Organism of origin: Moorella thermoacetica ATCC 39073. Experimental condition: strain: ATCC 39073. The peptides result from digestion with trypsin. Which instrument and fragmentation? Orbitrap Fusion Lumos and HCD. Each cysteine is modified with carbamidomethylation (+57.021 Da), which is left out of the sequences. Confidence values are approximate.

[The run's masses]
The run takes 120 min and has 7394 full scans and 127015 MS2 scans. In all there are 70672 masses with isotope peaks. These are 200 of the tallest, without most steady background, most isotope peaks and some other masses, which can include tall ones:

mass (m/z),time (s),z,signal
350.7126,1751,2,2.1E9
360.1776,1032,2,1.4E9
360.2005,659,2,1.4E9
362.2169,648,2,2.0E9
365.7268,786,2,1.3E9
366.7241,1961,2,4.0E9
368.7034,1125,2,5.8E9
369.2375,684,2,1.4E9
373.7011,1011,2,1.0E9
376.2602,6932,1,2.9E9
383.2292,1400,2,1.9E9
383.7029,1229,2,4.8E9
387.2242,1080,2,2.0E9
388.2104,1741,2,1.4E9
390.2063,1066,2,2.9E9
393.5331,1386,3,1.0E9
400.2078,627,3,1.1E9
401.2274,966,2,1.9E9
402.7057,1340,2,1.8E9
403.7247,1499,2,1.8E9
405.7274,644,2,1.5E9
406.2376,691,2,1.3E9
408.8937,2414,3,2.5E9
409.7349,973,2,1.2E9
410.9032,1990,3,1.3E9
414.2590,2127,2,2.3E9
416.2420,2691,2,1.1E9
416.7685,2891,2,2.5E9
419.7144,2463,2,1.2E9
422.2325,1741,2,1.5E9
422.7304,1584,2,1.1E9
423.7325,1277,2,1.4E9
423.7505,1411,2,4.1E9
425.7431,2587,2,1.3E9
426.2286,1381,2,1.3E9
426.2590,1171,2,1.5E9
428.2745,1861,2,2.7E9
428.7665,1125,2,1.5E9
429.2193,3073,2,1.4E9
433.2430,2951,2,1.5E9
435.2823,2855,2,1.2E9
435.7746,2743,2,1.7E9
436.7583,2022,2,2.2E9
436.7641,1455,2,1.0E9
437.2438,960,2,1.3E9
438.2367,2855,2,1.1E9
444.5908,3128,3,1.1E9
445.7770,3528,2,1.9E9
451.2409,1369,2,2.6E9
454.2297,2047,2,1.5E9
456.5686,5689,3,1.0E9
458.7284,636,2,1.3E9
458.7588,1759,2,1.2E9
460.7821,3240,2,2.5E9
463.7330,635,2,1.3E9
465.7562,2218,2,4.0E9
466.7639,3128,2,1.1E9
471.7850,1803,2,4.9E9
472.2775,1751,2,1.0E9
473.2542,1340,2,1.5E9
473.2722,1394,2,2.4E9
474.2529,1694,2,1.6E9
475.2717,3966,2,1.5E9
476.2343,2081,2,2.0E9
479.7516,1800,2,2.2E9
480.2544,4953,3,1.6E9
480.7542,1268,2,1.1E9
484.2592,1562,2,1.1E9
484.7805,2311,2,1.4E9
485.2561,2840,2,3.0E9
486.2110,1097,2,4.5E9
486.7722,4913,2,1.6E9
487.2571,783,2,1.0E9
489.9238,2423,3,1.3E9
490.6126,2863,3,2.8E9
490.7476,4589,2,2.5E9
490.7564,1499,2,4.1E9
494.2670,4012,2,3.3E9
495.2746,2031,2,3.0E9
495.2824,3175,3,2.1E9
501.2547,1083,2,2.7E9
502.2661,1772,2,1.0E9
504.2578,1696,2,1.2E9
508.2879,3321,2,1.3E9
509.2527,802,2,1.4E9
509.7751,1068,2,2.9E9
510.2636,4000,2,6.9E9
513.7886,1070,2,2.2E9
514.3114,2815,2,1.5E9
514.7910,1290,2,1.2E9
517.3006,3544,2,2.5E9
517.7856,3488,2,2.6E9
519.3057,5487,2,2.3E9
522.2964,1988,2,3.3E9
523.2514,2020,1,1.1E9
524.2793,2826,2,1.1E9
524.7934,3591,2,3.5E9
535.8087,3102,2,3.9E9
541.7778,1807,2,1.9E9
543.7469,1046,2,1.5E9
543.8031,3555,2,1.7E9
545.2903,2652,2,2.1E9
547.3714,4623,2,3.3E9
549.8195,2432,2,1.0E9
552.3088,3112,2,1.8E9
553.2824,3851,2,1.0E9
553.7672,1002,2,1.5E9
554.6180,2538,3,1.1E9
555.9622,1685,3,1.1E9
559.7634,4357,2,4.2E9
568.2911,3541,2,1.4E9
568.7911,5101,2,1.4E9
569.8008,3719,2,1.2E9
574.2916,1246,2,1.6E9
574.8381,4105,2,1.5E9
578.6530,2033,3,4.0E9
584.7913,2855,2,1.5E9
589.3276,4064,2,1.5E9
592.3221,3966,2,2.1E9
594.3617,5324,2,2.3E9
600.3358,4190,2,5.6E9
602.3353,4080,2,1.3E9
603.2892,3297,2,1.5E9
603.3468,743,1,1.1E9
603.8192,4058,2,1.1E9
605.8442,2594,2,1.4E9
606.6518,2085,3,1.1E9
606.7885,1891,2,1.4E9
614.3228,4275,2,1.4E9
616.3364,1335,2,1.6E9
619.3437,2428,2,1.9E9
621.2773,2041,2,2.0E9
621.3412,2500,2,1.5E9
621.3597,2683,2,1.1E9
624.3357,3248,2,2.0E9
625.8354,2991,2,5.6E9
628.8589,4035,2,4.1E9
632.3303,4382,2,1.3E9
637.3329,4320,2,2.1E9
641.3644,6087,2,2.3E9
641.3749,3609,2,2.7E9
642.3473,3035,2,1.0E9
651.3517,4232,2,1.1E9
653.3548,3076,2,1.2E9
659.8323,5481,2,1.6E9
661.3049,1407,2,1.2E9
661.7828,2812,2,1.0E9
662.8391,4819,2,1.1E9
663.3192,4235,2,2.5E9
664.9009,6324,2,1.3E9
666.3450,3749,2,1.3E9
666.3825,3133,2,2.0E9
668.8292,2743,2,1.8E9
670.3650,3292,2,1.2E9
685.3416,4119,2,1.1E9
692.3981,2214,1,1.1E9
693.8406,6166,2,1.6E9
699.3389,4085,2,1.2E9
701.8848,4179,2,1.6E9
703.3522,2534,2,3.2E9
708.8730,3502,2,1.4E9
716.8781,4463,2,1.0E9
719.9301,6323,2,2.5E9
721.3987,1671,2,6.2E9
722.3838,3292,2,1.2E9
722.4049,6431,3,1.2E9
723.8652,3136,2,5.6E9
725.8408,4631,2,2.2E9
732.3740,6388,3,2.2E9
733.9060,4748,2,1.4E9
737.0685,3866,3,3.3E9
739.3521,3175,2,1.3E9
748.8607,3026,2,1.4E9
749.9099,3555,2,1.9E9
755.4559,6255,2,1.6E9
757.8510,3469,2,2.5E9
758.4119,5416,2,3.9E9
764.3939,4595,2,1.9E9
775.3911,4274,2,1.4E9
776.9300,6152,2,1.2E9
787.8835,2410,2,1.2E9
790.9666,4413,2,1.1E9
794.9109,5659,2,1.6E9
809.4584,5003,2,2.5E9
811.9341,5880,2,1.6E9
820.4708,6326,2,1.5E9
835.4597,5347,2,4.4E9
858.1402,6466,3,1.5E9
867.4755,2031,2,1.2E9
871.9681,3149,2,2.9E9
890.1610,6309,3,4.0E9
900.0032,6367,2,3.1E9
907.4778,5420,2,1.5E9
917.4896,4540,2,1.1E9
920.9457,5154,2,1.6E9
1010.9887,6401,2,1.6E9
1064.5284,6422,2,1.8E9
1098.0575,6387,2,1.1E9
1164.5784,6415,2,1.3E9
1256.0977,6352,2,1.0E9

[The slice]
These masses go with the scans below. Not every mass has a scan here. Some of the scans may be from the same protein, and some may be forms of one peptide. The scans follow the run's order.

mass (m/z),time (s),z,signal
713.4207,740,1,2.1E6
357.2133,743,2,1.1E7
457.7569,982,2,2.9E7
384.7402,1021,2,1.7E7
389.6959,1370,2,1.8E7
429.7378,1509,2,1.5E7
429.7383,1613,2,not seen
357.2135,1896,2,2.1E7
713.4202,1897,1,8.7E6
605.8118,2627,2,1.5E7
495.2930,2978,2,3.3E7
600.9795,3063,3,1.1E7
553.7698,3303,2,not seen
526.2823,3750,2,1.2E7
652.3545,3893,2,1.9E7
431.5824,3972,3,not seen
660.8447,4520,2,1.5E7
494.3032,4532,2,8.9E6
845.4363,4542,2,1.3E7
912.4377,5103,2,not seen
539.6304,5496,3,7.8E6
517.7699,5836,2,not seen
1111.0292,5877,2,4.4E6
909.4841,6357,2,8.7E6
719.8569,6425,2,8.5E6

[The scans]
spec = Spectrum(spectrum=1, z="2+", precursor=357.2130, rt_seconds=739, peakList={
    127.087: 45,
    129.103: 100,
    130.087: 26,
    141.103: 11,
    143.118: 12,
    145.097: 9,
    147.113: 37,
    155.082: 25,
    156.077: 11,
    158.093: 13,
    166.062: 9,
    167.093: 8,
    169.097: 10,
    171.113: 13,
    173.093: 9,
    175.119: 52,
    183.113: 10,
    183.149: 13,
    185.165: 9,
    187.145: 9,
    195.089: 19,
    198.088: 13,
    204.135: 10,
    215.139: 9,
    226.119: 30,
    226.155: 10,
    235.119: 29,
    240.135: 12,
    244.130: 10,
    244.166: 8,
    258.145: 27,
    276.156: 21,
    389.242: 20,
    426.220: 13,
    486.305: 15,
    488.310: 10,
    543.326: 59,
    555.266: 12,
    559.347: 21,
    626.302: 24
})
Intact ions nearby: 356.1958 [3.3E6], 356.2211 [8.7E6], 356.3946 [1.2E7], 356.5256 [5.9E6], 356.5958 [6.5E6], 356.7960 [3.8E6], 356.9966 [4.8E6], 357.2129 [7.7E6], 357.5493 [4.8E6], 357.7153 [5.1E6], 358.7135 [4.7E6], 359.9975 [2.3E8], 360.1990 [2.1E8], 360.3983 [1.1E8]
Best hit: GPAVIEK
Estimated probability: 0.99
Annotation: y1-H2O 129.103, a2 127.087, y1 147.113, b3 226.119, y2-H2O 258.145, y1-NH3 130.087, b2 155.082, y2 276.156, y5 559.347, y3 389.242, y4 488.310

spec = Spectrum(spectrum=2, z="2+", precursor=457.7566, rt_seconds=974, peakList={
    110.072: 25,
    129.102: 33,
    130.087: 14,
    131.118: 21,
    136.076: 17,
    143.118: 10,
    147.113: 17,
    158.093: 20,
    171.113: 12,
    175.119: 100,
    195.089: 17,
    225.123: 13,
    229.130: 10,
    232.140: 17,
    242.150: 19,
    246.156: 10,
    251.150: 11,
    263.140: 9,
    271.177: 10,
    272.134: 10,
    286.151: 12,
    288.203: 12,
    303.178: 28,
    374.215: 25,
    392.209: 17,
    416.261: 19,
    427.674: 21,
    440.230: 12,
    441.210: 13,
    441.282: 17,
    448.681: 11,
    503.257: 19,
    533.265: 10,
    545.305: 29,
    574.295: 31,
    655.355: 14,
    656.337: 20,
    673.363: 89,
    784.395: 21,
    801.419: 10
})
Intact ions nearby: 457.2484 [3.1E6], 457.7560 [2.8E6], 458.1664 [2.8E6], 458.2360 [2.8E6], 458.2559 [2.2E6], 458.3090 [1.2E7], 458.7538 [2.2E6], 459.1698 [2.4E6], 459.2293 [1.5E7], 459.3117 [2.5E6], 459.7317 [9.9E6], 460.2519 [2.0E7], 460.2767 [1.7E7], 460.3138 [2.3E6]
Best hit: LQQEIAGR
Estimated probability: 0.99
Annotation: y1 175.119, y6 673.363, y5 545.305, y3 303.178, y7-NH3 784.395, y6-NH3 656.337, y1-NH3 158.093, y4 416.261, b2 242.150, y2 232.140, y7-H2O²⁺ 392.209, y6-H2O 655.355, b2-NH3 225.123, y3-NH3 286.151, y7 801.419

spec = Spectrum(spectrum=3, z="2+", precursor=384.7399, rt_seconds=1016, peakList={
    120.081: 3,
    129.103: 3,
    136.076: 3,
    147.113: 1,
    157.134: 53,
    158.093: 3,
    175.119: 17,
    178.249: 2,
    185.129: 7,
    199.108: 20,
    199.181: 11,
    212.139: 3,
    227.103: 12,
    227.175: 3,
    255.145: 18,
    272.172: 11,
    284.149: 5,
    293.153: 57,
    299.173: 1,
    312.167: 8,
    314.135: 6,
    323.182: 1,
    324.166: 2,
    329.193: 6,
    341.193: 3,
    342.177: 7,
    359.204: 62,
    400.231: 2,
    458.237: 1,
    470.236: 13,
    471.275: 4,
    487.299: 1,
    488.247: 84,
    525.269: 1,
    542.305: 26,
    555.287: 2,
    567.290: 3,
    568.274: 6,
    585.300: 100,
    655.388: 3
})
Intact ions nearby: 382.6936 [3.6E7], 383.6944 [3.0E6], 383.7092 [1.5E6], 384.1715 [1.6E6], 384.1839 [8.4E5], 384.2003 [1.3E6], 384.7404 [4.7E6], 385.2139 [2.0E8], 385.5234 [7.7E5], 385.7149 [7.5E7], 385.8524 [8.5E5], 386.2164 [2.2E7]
Best hit: IIAAAPGR
Estimated probability: 0.85
Annotation: y6 542.305, y1 175.119, a2 199.181, y3-NH3 312.167, y3 329.193, y1-NH3 158.093, b2 227.175, y7 655.388, y4 400.231

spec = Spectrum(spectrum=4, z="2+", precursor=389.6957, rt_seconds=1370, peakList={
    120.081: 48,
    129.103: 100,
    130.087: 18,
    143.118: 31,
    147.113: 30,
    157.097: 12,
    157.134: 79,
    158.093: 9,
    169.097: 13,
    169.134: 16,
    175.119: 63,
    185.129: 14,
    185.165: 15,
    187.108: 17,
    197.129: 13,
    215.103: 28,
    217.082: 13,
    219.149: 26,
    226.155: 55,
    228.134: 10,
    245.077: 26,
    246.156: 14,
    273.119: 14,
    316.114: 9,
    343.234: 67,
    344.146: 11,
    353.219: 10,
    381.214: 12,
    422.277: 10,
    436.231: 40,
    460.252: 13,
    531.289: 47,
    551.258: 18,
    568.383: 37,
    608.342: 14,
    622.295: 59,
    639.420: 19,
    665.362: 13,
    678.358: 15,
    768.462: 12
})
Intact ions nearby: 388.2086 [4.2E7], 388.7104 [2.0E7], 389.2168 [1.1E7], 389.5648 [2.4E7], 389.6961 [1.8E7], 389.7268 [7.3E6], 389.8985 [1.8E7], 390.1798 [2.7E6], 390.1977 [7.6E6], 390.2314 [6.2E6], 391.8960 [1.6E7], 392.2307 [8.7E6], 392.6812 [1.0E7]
Best hit: GVADFNR
Estimated probability: 0.95
Annotation: a2 129.103, y1 175.119, y5 622.295, Imm-F 120.081, y3 436.231, y4 551.258, b2 157.097, b3 228.134, y1-NH3 158.093
Apparently also in the isolation window: ALVDEAPKPVK [z=3] - y1 147.113, b2 185.129, y3 343.234, y5 568.383, y6 639.420, y7 768.462

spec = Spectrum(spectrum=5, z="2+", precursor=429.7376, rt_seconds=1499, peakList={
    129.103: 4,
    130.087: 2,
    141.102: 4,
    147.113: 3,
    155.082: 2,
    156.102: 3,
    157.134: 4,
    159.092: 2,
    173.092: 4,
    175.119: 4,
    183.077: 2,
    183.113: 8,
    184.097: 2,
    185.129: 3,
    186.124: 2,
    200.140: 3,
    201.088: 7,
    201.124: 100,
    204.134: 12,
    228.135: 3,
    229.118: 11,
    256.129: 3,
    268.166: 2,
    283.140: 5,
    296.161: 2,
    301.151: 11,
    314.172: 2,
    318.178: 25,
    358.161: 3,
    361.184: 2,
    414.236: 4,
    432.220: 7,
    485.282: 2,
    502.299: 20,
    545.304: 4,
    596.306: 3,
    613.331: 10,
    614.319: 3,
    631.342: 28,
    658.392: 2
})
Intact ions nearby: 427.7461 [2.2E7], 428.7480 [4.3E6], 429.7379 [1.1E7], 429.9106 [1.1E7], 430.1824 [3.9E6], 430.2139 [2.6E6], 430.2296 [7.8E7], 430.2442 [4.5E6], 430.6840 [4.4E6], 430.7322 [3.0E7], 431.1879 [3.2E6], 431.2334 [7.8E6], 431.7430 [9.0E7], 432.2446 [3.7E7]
Best hit: EALLAADR
Estimated probability: 0.90
Annotation: y4 432.220, b2 201.088, y5 545.304, a2 173.092, y1 175.119, b3 314.172, b2-H2O 183.077, b3-H2O 296.161, y3 361.184, y6 658.392
Apparently also in the isolation window: DLEAINGK [z=2] - y1 147.113, y2 204.134, b2 229.118, y3 318.178, b3 358.161, y5 502.299, y6 631.342

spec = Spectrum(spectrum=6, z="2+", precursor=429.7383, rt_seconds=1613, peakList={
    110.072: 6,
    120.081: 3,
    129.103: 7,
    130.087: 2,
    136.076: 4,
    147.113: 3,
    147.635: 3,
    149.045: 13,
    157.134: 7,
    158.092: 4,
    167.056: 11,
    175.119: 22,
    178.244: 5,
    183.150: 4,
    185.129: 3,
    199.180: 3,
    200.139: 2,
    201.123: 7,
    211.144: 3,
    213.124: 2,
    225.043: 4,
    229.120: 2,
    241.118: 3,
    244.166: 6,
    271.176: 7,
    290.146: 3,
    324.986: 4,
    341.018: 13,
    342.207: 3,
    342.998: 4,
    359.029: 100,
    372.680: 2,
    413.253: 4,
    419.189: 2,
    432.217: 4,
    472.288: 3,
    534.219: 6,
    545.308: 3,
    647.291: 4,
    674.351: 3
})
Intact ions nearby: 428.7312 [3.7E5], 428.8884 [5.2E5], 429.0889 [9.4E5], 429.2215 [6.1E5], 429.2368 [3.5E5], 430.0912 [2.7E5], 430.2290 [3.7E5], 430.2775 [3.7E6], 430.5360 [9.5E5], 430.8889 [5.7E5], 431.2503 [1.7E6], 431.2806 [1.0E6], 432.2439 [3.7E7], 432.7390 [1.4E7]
The same precursor as scan 5, but 2 min later. The peaks in common include that scan's y1, y4 and y5.
Best hit: EALLAADR
Estimated probability: 0.80
Annotation: y1 175.119, y1-NH3 158.092, y4 432.217, y5 545.308, y2 290.146

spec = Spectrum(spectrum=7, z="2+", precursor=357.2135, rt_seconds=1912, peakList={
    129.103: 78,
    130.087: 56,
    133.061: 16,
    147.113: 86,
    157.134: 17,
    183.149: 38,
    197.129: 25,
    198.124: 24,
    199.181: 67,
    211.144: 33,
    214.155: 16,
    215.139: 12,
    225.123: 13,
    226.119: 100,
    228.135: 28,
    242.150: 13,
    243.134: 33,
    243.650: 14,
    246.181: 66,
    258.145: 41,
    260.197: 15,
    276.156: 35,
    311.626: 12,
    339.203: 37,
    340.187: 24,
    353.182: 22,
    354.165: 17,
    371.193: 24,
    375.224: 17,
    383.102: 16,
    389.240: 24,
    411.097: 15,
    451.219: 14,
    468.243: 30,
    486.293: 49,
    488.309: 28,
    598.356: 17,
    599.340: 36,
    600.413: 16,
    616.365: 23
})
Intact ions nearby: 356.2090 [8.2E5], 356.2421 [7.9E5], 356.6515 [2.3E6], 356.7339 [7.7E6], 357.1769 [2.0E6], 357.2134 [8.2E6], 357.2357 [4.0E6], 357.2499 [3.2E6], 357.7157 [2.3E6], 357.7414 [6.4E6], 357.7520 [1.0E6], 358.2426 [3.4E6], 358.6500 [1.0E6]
Same precursor as scan 1, but 20 min later. The peaks in common include that scan's b3, y1, y2, y3 and y4.
Best hit: GPAVIEK
Estimated probability: 0.85
Annotation: b3 226.119, y1 147.113, y1-H2O 129.103, y1-NH3 130.087, y2-H2O 258.145, y2 276.156, y4 488.309, a3 198.124, y3 389.240

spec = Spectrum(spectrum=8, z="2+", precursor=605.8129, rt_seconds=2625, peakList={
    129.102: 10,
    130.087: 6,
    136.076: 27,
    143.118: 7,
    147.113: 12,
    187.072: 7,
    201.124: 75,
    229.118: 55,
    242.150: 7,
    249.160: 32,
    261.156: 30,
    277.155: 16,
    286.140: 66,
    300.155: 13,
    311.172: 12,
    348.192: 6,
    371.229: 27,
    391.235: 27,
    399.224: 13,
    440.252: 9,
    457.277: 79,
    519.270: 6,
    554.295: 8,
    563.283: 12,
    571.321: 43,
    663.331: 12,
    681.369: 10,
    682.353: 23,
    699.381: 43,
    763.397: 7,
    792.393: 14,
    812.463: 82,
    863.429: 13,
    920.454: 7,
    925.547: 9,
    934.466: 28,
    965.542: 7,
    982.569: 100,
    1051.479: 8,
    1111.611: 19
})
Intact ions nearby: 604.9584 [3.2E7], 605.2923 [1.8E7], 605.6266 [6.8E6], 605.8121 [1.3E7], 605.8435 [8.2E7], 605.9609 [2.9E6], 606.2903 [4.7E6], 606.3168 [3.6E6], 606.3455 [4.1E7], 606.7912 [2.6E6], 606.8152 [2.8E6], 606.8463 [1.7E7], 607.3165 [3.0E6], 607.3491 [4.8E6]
Best hit: YLAAGMGDTIAK
Estimated probability: 0.90
Annotation: y2-NH3 201.124, a2 249.160, y10 934.466, Imm-Y 136.076, b2 277.155, y8 792.393, y9 863.429, y1 147.113, y1-H2O 129.102, y1-NH3 130.087, b3 348.192
Apparently also in the isolation window: VEGLLQNPVNK [z=2] - b2 229.118, y2 261.156, b3 286.140, b4 399.224, y4 457.277, y5 571.321, y6 699.381, y7 812.463, y8 925.547, y9 982.569, y10 1111.611

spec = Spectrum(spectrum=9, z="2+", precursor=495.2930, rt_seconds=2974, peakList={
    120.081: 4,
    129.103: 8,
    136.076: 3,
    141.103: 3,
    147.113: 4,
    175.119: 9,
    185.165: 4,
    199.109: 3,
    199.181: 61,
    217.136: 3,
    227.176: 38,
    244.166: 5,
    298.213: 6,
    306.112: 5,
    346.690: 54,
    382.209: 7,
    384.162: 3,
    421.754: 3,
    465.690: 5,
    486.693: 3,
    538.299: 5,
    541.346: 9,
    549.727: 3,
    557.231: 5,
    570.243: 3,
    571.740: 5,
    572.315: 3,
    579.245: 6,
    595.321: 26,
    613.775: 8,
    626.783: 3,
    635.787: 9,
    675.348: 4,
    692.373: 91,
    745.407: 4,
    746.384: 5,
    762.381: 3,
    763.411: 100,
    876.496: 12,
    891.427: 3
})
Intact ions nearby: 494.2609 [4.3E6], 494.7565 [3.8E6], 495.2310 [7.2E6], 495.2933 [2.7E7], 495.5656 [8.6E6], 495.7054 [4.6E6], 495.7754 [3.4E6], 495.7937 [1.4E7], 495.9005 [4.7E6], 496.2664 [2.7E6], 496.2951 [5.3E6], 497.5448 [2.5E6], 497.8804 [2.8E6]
Best hit: IIAPGSYLR
Estimated probability: 0.99
Annotation: y7 763.411, y6 692.373, a2 199.181, y6²⁺ 346.690, b2 227.176, y5 595.321, y8 876.496, y1 175.119, y7²⁺ 382.209, b3 298.213, y4 538.299, y7-NH3 746.384, y7-H2O 745.407, y6-NH3 675.348, Imm-Y 136.076

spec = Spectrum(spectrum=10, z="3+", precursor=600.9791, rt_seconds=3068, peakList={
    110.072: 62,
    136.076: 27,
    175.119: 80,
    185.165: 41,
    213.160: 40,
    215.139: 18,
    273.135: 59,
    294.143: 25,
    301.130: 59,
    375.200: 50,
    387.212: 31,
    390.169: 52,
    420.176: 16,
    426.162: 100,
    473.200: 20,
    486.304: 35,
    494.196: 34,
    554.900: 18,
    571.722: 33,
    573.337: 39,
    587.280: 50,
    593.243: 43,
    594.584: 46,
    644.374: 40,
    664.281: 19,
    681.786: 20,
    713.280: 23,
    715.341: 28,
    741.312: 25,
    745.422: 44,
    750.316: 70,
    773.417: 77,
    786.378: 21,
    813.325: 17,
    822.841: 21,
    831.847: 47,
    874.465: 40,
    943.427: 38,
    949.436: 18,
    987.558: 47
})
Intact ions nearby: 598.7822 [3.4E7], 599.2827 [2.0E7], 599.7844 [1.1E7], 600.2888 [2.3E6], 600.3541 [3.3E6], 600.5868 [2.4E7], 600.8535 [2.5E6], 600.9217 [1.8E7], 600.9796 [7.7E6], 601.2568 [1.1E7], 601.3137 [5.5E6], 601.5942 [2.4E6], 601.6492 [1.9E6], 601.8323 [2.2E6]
Best hit: TAGAHGVYEGLTASPLTR
Estimated probability: 0.90
Annotation: y1 175.119, Imm-H 110.072, y7 745.422, y6 644.374, y5 573.337, b10 943.427, y4 486.304, Imm-Y 136.076

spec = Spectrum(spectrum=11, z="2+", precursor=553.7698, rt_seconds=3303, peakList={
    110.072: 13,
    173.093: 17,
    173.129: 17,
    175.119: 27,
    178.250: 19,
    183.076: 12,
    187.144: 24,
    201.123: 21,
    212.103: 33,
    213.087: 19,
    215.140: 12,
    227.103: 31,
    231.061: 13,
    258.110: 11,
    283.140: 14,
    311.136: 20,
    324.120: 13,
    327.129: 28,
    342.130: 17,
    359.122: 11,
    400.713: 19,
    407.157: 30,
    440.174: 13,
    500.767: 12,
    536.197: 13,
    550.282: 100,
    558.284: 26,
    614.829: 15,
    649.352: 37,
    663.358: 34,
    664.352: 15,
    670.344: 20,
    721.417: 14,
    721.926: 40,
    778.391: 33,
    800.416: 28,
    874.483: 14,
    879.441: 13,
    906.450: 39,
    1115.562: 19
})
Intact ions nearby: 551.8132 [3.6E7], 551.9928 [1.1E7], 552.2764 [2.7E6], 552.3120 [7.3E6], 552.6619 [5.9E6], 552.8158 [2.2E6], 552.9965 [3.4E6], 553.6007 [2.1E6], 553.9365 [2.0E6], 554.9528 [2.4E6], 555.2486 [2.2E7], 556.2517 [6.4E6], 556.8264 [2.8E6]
Best hit: EAGAEVPFMR
Estimated probability: 0.99
Annotation: y4 550.282, y8 906.450, y5 649.352, y6 778.391, y1 175.119, b4-H2O 311.136, a2 173.093, b5-H2O 440.174, b2-H2O 183.076, b3 258.110

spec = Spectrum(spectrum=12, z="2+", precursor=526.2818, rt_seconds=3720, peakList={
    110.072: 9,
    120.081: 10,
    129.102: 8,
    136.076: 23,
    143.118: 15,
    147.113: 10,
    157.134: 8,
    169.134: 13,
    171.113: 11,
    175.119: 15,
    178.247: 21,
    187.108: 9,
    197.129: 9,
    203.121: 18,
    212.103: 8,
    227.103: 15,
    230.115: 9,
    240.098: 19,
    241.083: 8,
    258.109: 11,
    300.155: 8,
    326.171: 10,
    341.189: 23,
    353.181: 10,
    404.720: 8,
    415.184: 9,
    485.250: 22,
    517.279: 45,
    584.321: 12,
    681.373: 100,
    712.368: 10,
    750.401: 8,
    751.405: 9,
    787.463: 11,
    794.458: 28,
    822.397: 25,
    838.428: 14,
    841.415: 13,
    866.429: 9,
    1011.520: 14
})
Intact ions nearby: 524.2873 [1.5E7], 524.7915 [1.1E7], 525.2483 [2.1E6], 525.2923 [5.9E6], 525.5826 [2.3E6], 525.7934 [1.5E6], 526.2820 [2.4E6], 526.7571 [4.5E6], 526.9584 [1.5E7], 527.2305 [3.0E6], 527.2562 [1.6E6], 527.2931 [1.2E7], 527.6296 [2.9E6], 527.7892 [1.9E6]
Best hit: QELPVFYR
Estimated probability: 0.99
Annotation: y5 681.373, precursor-H2O²⁺ 517.279, y6 794.458, y5²⁺ 341.189, Imm-Y 136.076, y3 485.250, b2-H2O 240.098, y1 175.119, PV-CO internal 169.134, y4 584.321, b2 258.109, b3-H2O 353.181, Imm-F 120.081, a2 230.115, PV internal 197.129, b2-NH3 241.083

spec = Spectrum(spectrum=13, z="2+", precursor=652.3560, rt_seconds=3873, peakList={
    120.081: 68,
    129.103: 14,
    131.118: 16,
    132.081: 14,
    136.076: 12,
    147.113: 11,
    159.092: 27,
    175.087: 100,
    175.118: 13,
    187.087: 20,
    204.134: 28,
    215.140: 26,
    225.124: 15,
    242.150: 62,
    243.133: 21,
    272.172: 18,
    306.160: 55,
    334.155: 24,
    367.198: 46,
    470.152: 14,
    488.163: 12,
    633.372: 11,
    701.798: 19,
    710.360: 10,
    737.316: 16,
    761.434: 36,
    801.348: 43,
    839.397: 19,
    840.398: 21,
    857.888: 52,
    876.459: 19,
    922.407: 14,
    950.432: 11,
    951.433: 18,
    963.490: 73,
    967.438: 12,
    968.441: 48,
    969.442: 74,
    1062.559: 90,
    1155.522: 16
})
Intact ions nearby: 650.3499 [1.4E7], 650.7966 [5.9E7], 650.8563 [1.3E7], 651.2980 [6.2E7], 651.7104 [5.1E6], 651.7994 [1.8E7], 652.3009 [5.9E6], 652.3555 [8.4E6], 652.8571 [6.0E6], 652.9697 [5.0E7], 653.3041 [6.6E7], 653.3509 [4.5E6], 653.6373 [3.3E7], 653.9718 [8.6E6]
Best hit: LQVSDGATFIPR
Estimated probability: 0.99
Annotation: y10 1062.559, y9 963.490, Imm-F 120.081, b2 242.150, y7 761.434, y8 876.459, y2 272.172, b2-NH3 225.124, y1 175.118, y5 633.372

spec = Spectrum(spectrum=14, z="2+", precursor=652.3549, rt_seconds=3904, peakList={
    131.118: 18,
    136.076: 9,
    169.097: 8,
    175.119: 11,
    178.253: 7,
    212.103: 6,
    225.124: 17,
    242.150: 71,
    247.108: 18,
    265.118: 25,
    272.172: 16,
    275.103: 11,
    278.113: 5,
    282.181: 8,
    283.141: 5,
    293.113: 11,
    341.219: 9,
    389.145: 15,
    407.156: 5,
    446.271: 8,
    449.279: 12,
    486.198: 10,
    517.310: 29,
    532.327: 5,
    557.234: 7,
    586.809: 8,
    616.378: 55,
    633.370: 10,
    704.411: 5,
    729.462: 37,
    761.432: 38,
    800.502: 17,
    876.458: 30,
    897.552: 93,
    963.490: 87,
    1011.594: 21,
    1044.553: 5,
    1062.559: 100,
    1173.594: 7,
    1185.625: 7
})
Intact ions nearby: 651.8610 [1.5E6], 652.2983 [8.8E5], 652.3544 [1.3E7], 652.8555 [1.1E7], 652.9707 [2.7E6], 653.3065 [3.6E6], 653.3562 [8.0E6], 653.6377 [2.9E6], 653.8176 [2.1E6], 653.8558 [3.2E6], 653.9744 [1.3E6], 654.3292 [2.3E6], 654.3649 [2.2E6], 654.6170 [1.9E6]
Same precursor as scan 13. The peaks in common include scan 13's b2, y1, y2, y5, y7, y8, y9 and y10.
Best hit: LQVSDGATFIPR
Estimated probability: 0.99
Annotation: y10 1062.559, y9 963.490, b2 242.150, y7 761.432, y8 876.458, b2-NH3 225.124, y2 272.172, y1 175.119, y5 633.370, b3 341.219, y11-H2O²⁺ 586.809, y11-NH3 1173.594, y6 704.411, y10-H2O 1044.553, y4 532.327

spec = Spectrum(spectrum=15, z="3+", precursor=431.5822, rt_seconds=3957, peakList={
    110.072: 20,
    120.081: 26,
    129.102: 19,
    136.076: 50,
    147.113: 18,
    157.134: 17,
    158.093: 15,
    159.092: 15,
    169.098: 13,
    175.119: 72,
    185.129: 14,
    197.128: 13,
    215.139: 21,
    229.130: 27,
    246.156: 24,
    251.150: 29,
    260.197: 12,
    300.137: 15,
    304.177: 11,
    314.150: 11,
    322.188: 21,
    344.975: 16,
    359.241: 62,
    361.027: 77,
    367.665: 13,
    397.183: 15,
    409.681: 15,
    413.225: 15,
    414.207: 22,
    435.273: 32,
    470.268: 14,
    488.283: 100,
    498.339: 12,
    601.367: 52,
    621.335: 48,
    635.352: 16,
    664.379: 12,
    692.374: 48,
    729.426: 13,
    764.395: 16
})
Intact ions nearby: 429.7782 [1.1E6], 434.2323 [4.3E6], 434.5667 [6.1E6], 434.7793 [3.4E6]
Best hit: HLALEGALELAR
Estimated probability: 0.99
Annotation: y4 488.283, y1 175.119, y3 359.241, y5 601.367, b6 621.335, b7 692.374, b4 435.273, b2 251.150, y2-NH3 229.130, y2 246.156, b3 322.188, Imm-H 110.072, LA-CO internal 157.134, y1-NH3 158.093, LA internal 185.129, y4-H2O 470.268, y7 729.426, a7 664.379, b3-H2O 304.177

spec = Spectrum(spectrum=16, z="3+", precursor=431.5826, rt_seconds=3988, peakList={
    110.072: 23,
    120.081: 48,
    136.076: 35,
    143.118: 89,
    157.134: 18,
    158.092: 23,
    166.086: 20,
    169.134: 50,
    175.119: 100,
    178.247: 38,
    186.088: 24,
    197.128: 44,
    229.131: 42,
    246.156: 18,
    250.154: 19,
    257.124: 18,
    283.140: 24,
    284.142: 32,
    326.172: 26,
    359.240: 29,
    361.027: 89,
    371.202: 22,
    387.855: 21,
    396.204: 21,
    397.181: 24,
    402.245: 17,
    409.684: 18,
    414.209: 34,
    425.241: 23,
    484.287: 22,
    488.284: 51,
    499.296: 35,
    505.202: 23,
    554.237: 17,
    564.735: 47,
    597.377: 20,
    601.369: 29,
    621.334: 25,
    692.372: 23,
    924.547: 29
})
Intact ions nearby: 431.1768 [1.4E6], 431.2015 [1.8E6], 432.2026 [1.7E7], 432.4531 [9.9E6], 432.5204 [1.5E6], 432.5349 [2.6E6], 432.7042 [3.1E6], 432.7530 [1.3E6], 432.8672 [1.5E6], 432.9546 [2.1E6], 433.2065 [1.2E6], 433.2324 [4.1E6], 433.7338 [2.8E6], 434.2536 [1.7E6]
The same precursor as scan 15. Shared peaks include that scan's b6, b7, y1, y2, y3, y4 and y5.
Best hit: HLALEGALELAR
Estimated probability: 0.99
Annotation: y1 175.119, y4 488.284, y2-NH3 229.131, y5 601.369, y3 359.240, b6 621.334, b7 692.372, Imm-H 110.072, y1-NH3 158.092, y2 246.156

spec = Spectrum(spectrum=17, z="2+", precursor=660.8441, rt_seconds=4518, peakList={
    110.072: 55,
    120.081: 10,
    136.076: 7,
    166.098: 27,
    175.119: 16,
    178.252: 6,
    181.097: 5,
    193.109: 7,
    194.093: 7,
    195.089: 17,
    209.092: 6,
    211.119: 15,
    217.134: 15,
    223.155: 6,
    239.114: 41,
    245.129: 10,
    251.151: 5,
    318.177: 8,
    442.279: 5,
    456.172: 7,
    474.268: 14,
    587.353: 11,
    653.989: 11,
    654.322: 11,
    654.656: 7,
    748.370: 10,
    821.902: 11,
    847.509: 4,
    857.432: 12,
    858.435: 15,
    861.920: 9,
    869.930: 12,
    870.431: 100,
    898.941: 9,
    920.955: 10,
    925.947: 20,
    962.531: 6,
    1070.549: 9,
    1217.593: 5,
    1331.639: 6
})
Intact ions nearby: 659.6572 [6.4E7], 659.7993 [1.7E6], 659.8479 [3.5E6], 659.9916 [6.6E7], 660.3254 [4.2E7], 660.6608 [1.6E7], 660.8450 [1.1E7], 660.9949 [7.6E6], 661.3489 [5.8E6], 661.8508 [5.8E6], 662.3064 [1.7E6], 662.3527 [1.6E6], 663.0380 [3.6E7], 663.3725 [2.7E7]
Best hit: ETGADFLIGVGGGK
Estimated probability: 0.90
Annotation: y6 474.268, y7 587.353, Imm-F 120.081, y4 318.177, b5-H2O 456.172, y10 962.531, y9 847.509

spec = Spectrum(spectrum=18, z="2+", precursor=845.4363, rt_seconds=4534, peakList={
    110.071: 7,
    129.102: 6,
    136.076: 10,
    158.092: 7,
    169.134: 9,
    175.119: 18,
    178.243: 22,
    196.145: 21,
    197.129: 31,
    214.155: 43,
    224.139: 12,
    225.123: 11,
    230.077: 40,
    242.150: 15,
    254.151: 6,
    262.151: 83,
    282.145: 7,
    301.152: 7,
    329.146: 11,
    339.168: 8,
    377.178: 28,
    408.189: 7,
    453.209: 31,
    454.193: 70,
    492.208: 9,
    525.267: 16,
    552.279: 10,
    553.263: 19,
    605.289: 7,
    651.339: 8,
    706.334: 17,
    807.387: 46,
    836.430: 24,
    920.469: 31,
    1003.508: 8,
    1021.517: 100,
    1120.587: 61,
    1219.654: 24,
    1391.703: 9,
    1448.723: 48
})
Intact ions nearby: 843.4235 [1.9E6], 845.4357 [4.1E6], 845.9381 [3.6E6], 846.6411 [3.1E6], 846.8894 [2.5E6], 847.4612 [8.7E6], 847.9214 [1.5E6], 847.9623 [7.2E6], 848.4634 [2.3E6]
Best hit: QLGGDVVTLTTIDDSR
Estimated probability: 0.99
Annotation: y9 1021.517, y2 262.151, b5-NH3 454.193, y10 1120.587, y14 1448.723, y7 807.387, a2 214.155, GGD internal 230.077, y8 920.469, b5-H2O 453.209, y3 377.178, y11 1219.654, precursor-H2O²⁺ 836.430, b6-NH3 553.263, y1 175.119, y6 706.334, b2 242.150, b2-H2O 224.139, b2-NH3 225.123, GGDV internal 329.146, b6-H2O 552.279, y13 1391.703, y4 492.208, b4-NH3 339.168, y9-H2O 1003.508, b3-NH3 282.145, y5 605.289, y1-NH3 158.092

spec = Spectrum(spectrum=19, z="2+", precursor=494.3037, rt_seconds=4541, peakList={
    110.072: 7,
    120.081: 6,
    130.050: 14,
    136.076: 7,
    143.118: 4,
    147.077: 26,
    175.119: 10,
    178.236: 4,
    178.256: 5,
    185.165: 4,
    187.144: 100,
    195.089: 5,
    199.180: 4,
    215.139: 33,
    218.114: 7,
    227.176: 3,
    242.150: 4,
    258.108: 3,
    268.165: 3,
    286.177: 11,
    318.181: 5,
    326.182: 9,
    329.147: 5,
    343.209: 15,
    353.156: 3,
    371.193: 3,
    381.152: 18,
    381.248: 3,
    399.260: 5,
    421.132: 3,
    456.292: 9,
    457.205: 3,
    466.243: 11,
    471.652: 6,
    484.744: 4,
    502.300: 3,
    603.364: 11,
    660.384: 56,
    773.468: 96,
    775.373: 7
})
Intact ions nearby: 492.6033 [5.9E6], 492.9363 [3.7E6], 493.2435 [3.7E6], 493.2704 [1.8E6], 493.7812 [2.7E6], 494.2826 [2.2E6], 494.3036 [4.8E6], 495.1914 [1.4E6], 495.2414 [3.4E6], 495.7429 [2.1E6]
Best hit: TILGFIPAR
Estimated probability: 0.99
Annotation: a2 187.144, y7 773.468, y6 660.384, b2 215.139, y3 343.209, y5 603.364, y1 175.119, y3-NH3 326.182, y4 456.292, Imm-F 120.081, LGF internal 318.181, IL-CO internal 199.180, IL internal 227.176

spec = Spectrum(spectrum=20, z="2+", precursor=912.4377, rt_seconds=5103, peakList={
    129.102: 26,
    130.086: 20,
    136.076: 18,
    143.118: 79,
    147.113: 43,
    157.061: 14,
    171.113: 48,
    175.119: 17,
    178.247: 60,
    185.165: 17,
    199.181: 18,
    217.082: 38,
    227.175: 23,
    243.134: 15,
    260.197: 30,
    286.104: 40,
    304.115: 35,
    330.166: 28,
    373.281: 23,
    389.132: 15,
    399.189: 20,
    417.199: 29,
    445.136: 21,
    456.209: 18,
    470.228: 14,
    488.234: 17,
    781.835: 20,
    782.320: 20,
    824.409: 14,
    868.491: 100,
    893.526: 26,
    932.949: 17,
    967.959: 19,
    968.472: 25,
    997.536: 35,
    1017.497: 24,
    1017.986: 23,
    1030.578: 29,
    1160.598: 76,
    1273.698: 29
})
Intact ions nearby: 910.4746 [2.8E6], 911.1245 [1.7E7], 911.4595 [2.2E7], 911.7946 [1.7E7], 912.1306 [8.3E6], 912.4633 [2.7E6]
Best hit: not identified

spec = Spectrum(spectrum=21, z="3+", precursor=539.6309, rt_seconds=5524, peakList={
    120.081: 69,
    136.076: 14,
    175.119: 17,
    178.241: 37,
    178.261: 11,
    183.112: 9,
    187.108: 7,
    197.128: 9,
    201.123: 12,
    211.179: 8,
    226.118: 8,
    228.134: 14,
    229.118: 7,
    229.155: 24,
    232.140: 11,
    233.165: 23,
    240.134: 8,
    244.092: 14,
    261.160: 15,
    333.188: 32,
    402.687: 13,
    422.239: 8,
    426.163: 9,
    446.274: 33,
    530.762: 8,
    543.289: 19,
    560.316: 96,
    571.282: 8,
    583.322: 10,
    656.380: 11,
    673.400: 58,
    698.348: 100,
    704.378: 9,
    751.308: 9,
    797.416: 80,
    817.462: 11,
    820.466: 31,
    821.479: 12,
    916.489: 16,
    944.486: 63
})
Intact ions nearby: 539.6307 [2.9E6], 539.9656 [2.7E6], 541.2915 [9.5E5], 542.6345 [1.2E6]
Best hit: RPTLDDVFLNLTGR
Estimated probability: 0.99
Annotation: b6 698.348, y5 560.316, b7 797.416, Imm-F 120.081, b8 944.486, y6 673.400, y4 446.274, y3 333.188, y7 820.466, FL-CO internal 233.165, y5-NH3 543.289, y1 175.119, a8 916.489, FL internal 261.160, LN internal 228.134, LD-CO internal 201.123, y6-NH3 656.380, y2 232.140, b5 583.322, LD internal 229.118

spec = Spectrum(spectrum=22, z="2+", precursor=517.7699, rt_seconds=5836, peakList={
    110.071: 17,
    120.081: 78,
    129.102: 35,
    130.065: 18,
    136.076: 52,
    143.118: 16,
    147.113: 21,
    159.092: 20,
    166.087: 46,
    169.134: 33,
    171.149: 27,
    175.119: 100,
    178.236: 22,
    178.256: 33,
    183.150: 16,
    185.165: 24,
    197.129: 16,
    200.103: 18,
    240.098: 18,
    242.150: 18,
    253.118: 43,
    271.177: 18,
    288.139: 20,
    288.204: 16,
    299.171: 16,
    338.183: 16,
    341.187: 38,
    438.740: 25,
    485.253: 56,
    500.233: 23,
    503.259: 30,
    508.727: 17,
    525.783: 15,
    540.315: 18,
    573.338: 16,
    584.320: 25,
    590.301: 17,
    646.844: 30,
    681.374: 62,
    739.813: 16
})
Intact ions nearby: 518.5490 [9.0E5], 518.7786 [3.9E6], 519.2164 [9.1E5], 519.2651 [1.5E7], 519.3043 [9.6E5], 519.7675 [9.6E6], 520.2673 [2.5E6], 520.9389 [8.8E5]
Relative to scan 12, this peptide measures about 17.02 Da lighter. Shared peaks include that scan's y1, y3, y4, y5 and y5²⁺.
Best hit: (pyro)-QELPVFYR
Estimated probability: 0.98
Annotation: y1 175.119, Imm-F 120.081, y5 681.374, y3 485.253, Imm-Y 136.076, y5²⁺ 341.187, y4 584.320, y2 338.183

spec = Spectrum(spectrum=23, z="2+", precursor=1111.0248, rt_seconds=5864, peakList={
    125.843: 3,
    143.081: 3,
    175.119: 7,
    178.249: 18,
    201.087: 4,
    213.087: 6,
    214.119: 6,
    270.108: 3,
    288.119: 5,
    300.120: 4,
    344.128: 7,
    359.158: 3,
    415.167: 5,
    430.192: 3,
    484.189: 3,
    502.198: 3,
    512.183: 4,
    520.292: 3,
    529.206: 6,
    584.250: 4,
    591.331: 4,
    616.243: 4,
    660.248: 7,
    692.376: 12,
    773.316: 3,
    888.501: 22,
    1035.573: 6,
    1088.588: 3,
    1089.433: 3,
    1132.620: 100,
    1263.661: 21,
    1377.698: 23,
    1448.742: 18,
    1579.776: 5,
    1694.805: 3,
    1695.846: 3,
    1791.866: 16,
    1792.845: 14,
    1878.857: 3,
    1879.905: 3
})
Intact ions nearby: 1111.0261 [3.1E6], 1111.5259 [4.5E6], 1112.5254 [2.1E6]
Best hit: AAAESPDMANMPFPVTATMIR
Estimated probability: 0.99
Annotation: y10 1132.620, y12 1377.698, y8 888.501, y11 1263.661, y13 1448.742, y16 1791.866, y6 692.376, y1 175.119, PDM internal 344.128, PDMANM internal 660.248, PD internal 213.087, y9 1035.573, b3 214.119, PDMAN internal 529.206, AES internal 288.119, PDMA internal 415.167, y14 1579.776, AE internal 201.087, y5 591.331, SPD internal 300.120, b5 430.192, b11 1089.433, y15 1694.805, b2 143.081, y4 520.292, AES-H2O internal 270.108, b8 773.316, AAES internal 359.158

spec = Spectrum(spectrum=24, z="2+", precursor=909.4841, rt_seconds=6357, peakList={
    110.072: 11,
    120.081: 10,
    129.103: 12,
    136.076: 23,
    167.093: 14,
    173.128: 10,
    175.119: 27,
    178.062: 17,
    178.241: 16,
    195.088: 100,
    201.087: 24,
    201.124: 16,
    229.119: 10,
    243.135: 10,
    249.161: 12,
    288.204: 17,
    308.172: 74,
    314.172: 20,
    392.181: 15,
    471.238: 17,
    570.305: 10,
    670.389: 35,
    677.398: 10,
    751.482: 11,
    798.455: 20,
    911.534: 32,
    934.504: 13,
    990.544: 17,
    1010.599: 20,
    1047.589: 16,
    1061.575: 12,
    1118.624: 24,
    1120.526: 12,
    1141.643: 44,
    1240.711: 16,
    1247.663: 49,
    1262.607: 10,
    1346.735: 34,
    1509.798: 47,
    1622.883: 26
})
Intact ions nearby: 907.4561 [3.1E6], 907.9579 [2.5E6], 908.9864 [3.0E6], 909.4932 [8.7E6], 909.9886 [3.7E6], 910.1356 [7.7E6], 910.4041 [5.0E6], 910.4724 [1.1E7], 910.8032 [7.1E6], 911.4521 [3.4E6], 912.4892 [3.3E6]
Best hit: LYDWVMVLQPTSPLR
Estimated probability: 0.98
Annotation: y10 1141.643, y6 670.389, y8 911.534, y1 175.119, Imm-Y 136.076, y7 798.455, y9 1010.599, y2 288.204, y11 1240.711, b3 392.181, a2 249.161
Apparently also in the isolation window: GHLYVEALQELFELR [z=2] - b2 195.088, b3 308.172, b4 471.238, b5 570.305, y5 677.398, y7 934.504, y8 1047.589, y9 1118.624, y10 1247.663, y11 1346.735, y12 1509.798, y13 1622.883

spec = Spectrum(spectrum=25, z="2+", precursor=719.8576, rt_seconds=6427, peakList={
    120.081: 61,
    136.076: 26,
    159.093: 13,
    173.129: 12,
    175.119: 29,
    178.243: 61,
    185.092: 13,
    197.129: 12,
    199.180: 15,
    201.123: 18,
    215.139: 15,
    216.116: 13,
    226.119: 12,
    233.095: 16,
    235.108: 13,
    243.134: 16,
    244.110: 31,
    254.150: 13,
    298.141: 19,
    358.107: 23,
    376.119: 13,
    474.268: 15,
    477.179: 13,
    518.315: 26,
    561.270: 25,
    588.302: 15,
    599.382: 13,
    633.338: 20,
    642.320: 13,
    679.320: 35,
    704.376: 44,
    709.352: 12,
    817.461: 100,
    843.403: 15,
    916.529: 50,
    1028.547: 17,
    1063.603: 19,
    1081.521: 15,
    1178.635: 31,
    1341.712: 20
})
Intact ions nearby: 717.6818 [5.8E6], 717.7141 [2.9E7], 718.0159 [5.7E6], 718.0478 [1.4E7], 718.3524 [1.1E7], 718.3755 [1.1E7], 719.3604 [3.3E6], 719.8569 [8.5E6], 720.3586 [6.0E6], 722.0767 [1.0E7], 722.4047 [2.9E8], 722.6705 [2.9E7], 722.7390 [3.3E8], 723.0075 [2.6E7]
Best hit: EMDFVLADVLMR
Estimated probability: 0.99
Annotation: y7 817.461, Imm-F 120.081, y8 916.529, y6 704.376, y10 1178.635, y1 175.119, y4 518.315, b3-H2O 358.107, y5 633.338, y9 1063.603, a2 233.095, b3 376.119

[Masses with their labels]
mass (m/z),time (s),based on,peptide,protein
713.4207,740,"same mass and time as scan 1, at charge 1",GPAVIEK,Glycerol 2-dehydrogenase (NAD+) (Q2RL94)
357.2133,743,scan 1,GPAVIEK,Glycerol 2-dehydrogenase (NAD+) (Q2RL94)
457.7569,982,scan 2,LQQEIAGR,Daunorubicin resistance ABC transporter ATP-binding subunit (Q2RG55)
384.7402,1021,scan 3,IIAAAPGR,Glycerol 2-dehydrogenase (NAD+) (Q2RL94)
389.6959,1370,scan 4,GVADFNR,Glycerol 2-dehydrogenase (NAD+) (Q2RL94)
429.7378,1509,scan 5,EALLAADR,Glycerol 2-dehydrogenase (NAD+) (Q2RL94)
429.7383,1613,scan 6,EALLAADR (uncertain),"Glycerol 2-dehydrogenase (NAD+) (Q2RL94), if the peptide is right"
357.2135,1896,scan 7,GPAVIEK,Glycerol 2-dehydrogenase (NAD+) (Q2RL94)
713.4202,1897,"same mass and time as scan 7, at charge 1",GPAVIEK,Glycerol 2-dehydrogenase (NAD+) (Q2RL94)
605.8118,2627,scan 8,YLAAGMGDTIAK,Glycerol 2-dehydrogenase (NAD+) (Q2RL94)
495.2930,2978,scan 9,IIAPGSYLR,Glycerol 2-dehydrogenase (NAD+) (Q2RL94)
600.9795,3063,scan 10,TAGAHGVYEGLTASPLTR,Glycerol 2-dehydrogenase (NAD+) (Q2RL94)
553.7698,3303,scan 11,EAGAEVPFMR,Acylneuraminate cytidylyltransferase (Q2RKG3)
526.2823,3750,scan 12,QELPVFYR,Acylneuraminate cytidylyltransferase (Q2RKG3)
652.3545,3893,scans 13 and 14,LQVSDGATFIPR,Daunorubicin resistance ABC transporter ATP-binding subunit (Q2RG55)
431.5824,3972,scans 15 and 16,HLALEGALELAR,Glycerol 2-dehydrogenase (NAD+) (Q2RL94)
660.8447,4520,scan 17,ETGADFLIGVGGGK,Glycerol 2-dehydrogenase (NAD+) (Q2RL94)
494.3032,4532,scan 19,TILGFIPAR,Acylneuraminate cytidylyltransferase (Q2RKG3)
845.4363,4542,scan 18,QLGGDVVTLTTIDDSR,Daunorubicin resistance ABC transporter ATP-binding subunit (Q2RG55)
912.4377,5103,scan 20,no label,-
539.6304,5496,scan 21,RPTLDDVFLNLTGR,Daunorubicin resistance ABC transporter ATP-binding subunit (Q2RG55)
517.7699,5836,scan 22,(pyro)-QELPVFYR,Acylneuraminate cytidylyltransferase (Q2RKG3)
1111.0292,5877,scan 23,AAAESPDMANMPFPVTATMIR,Glycerol 2-dehydrogenase (NAD+) (Q2RL94)
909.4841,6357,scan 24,LYDWVMVLQPTSPLR,Acylneuraminate cytidylyltransferase (Q2RKG3)
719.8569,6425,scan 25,EMDFVLADVLMR,Acylneuraminate cytidylyltransferase (Q2RKG3)

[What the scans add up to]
- Scans 1, 3, 4, 5, 7, 8, 9, 10, 15, 16, 17 and 23: 10 peptides of Glycerol 2-dehydrogenase (NAD+) (Moth_0464, Q2RL94). These scans cover residues 5-20, 83-96, 157-176, 190-201, 251-268, 296-302 and 329-357 of its 363 residues. Scan 6 may belong here too.
- Scans 2, 13, 14, 18 and 21: 4 peptides of Daunorubicin resistance ABC transporter ATP-binding subunit (Moth_2297, Q2RG55). These scans cover residues 224-247, 261-272 and 288-301 of its 325 residues.
- Scans 11, 12, 19, 22, 24 and 25: 5 peptides of Acylneuraminate cytidylyltransferase (Moth_0758, Q2RKG3). These scans cover residues 6-14, 65-74, 102-116, 172-179 and 219-230 of its 233 residues.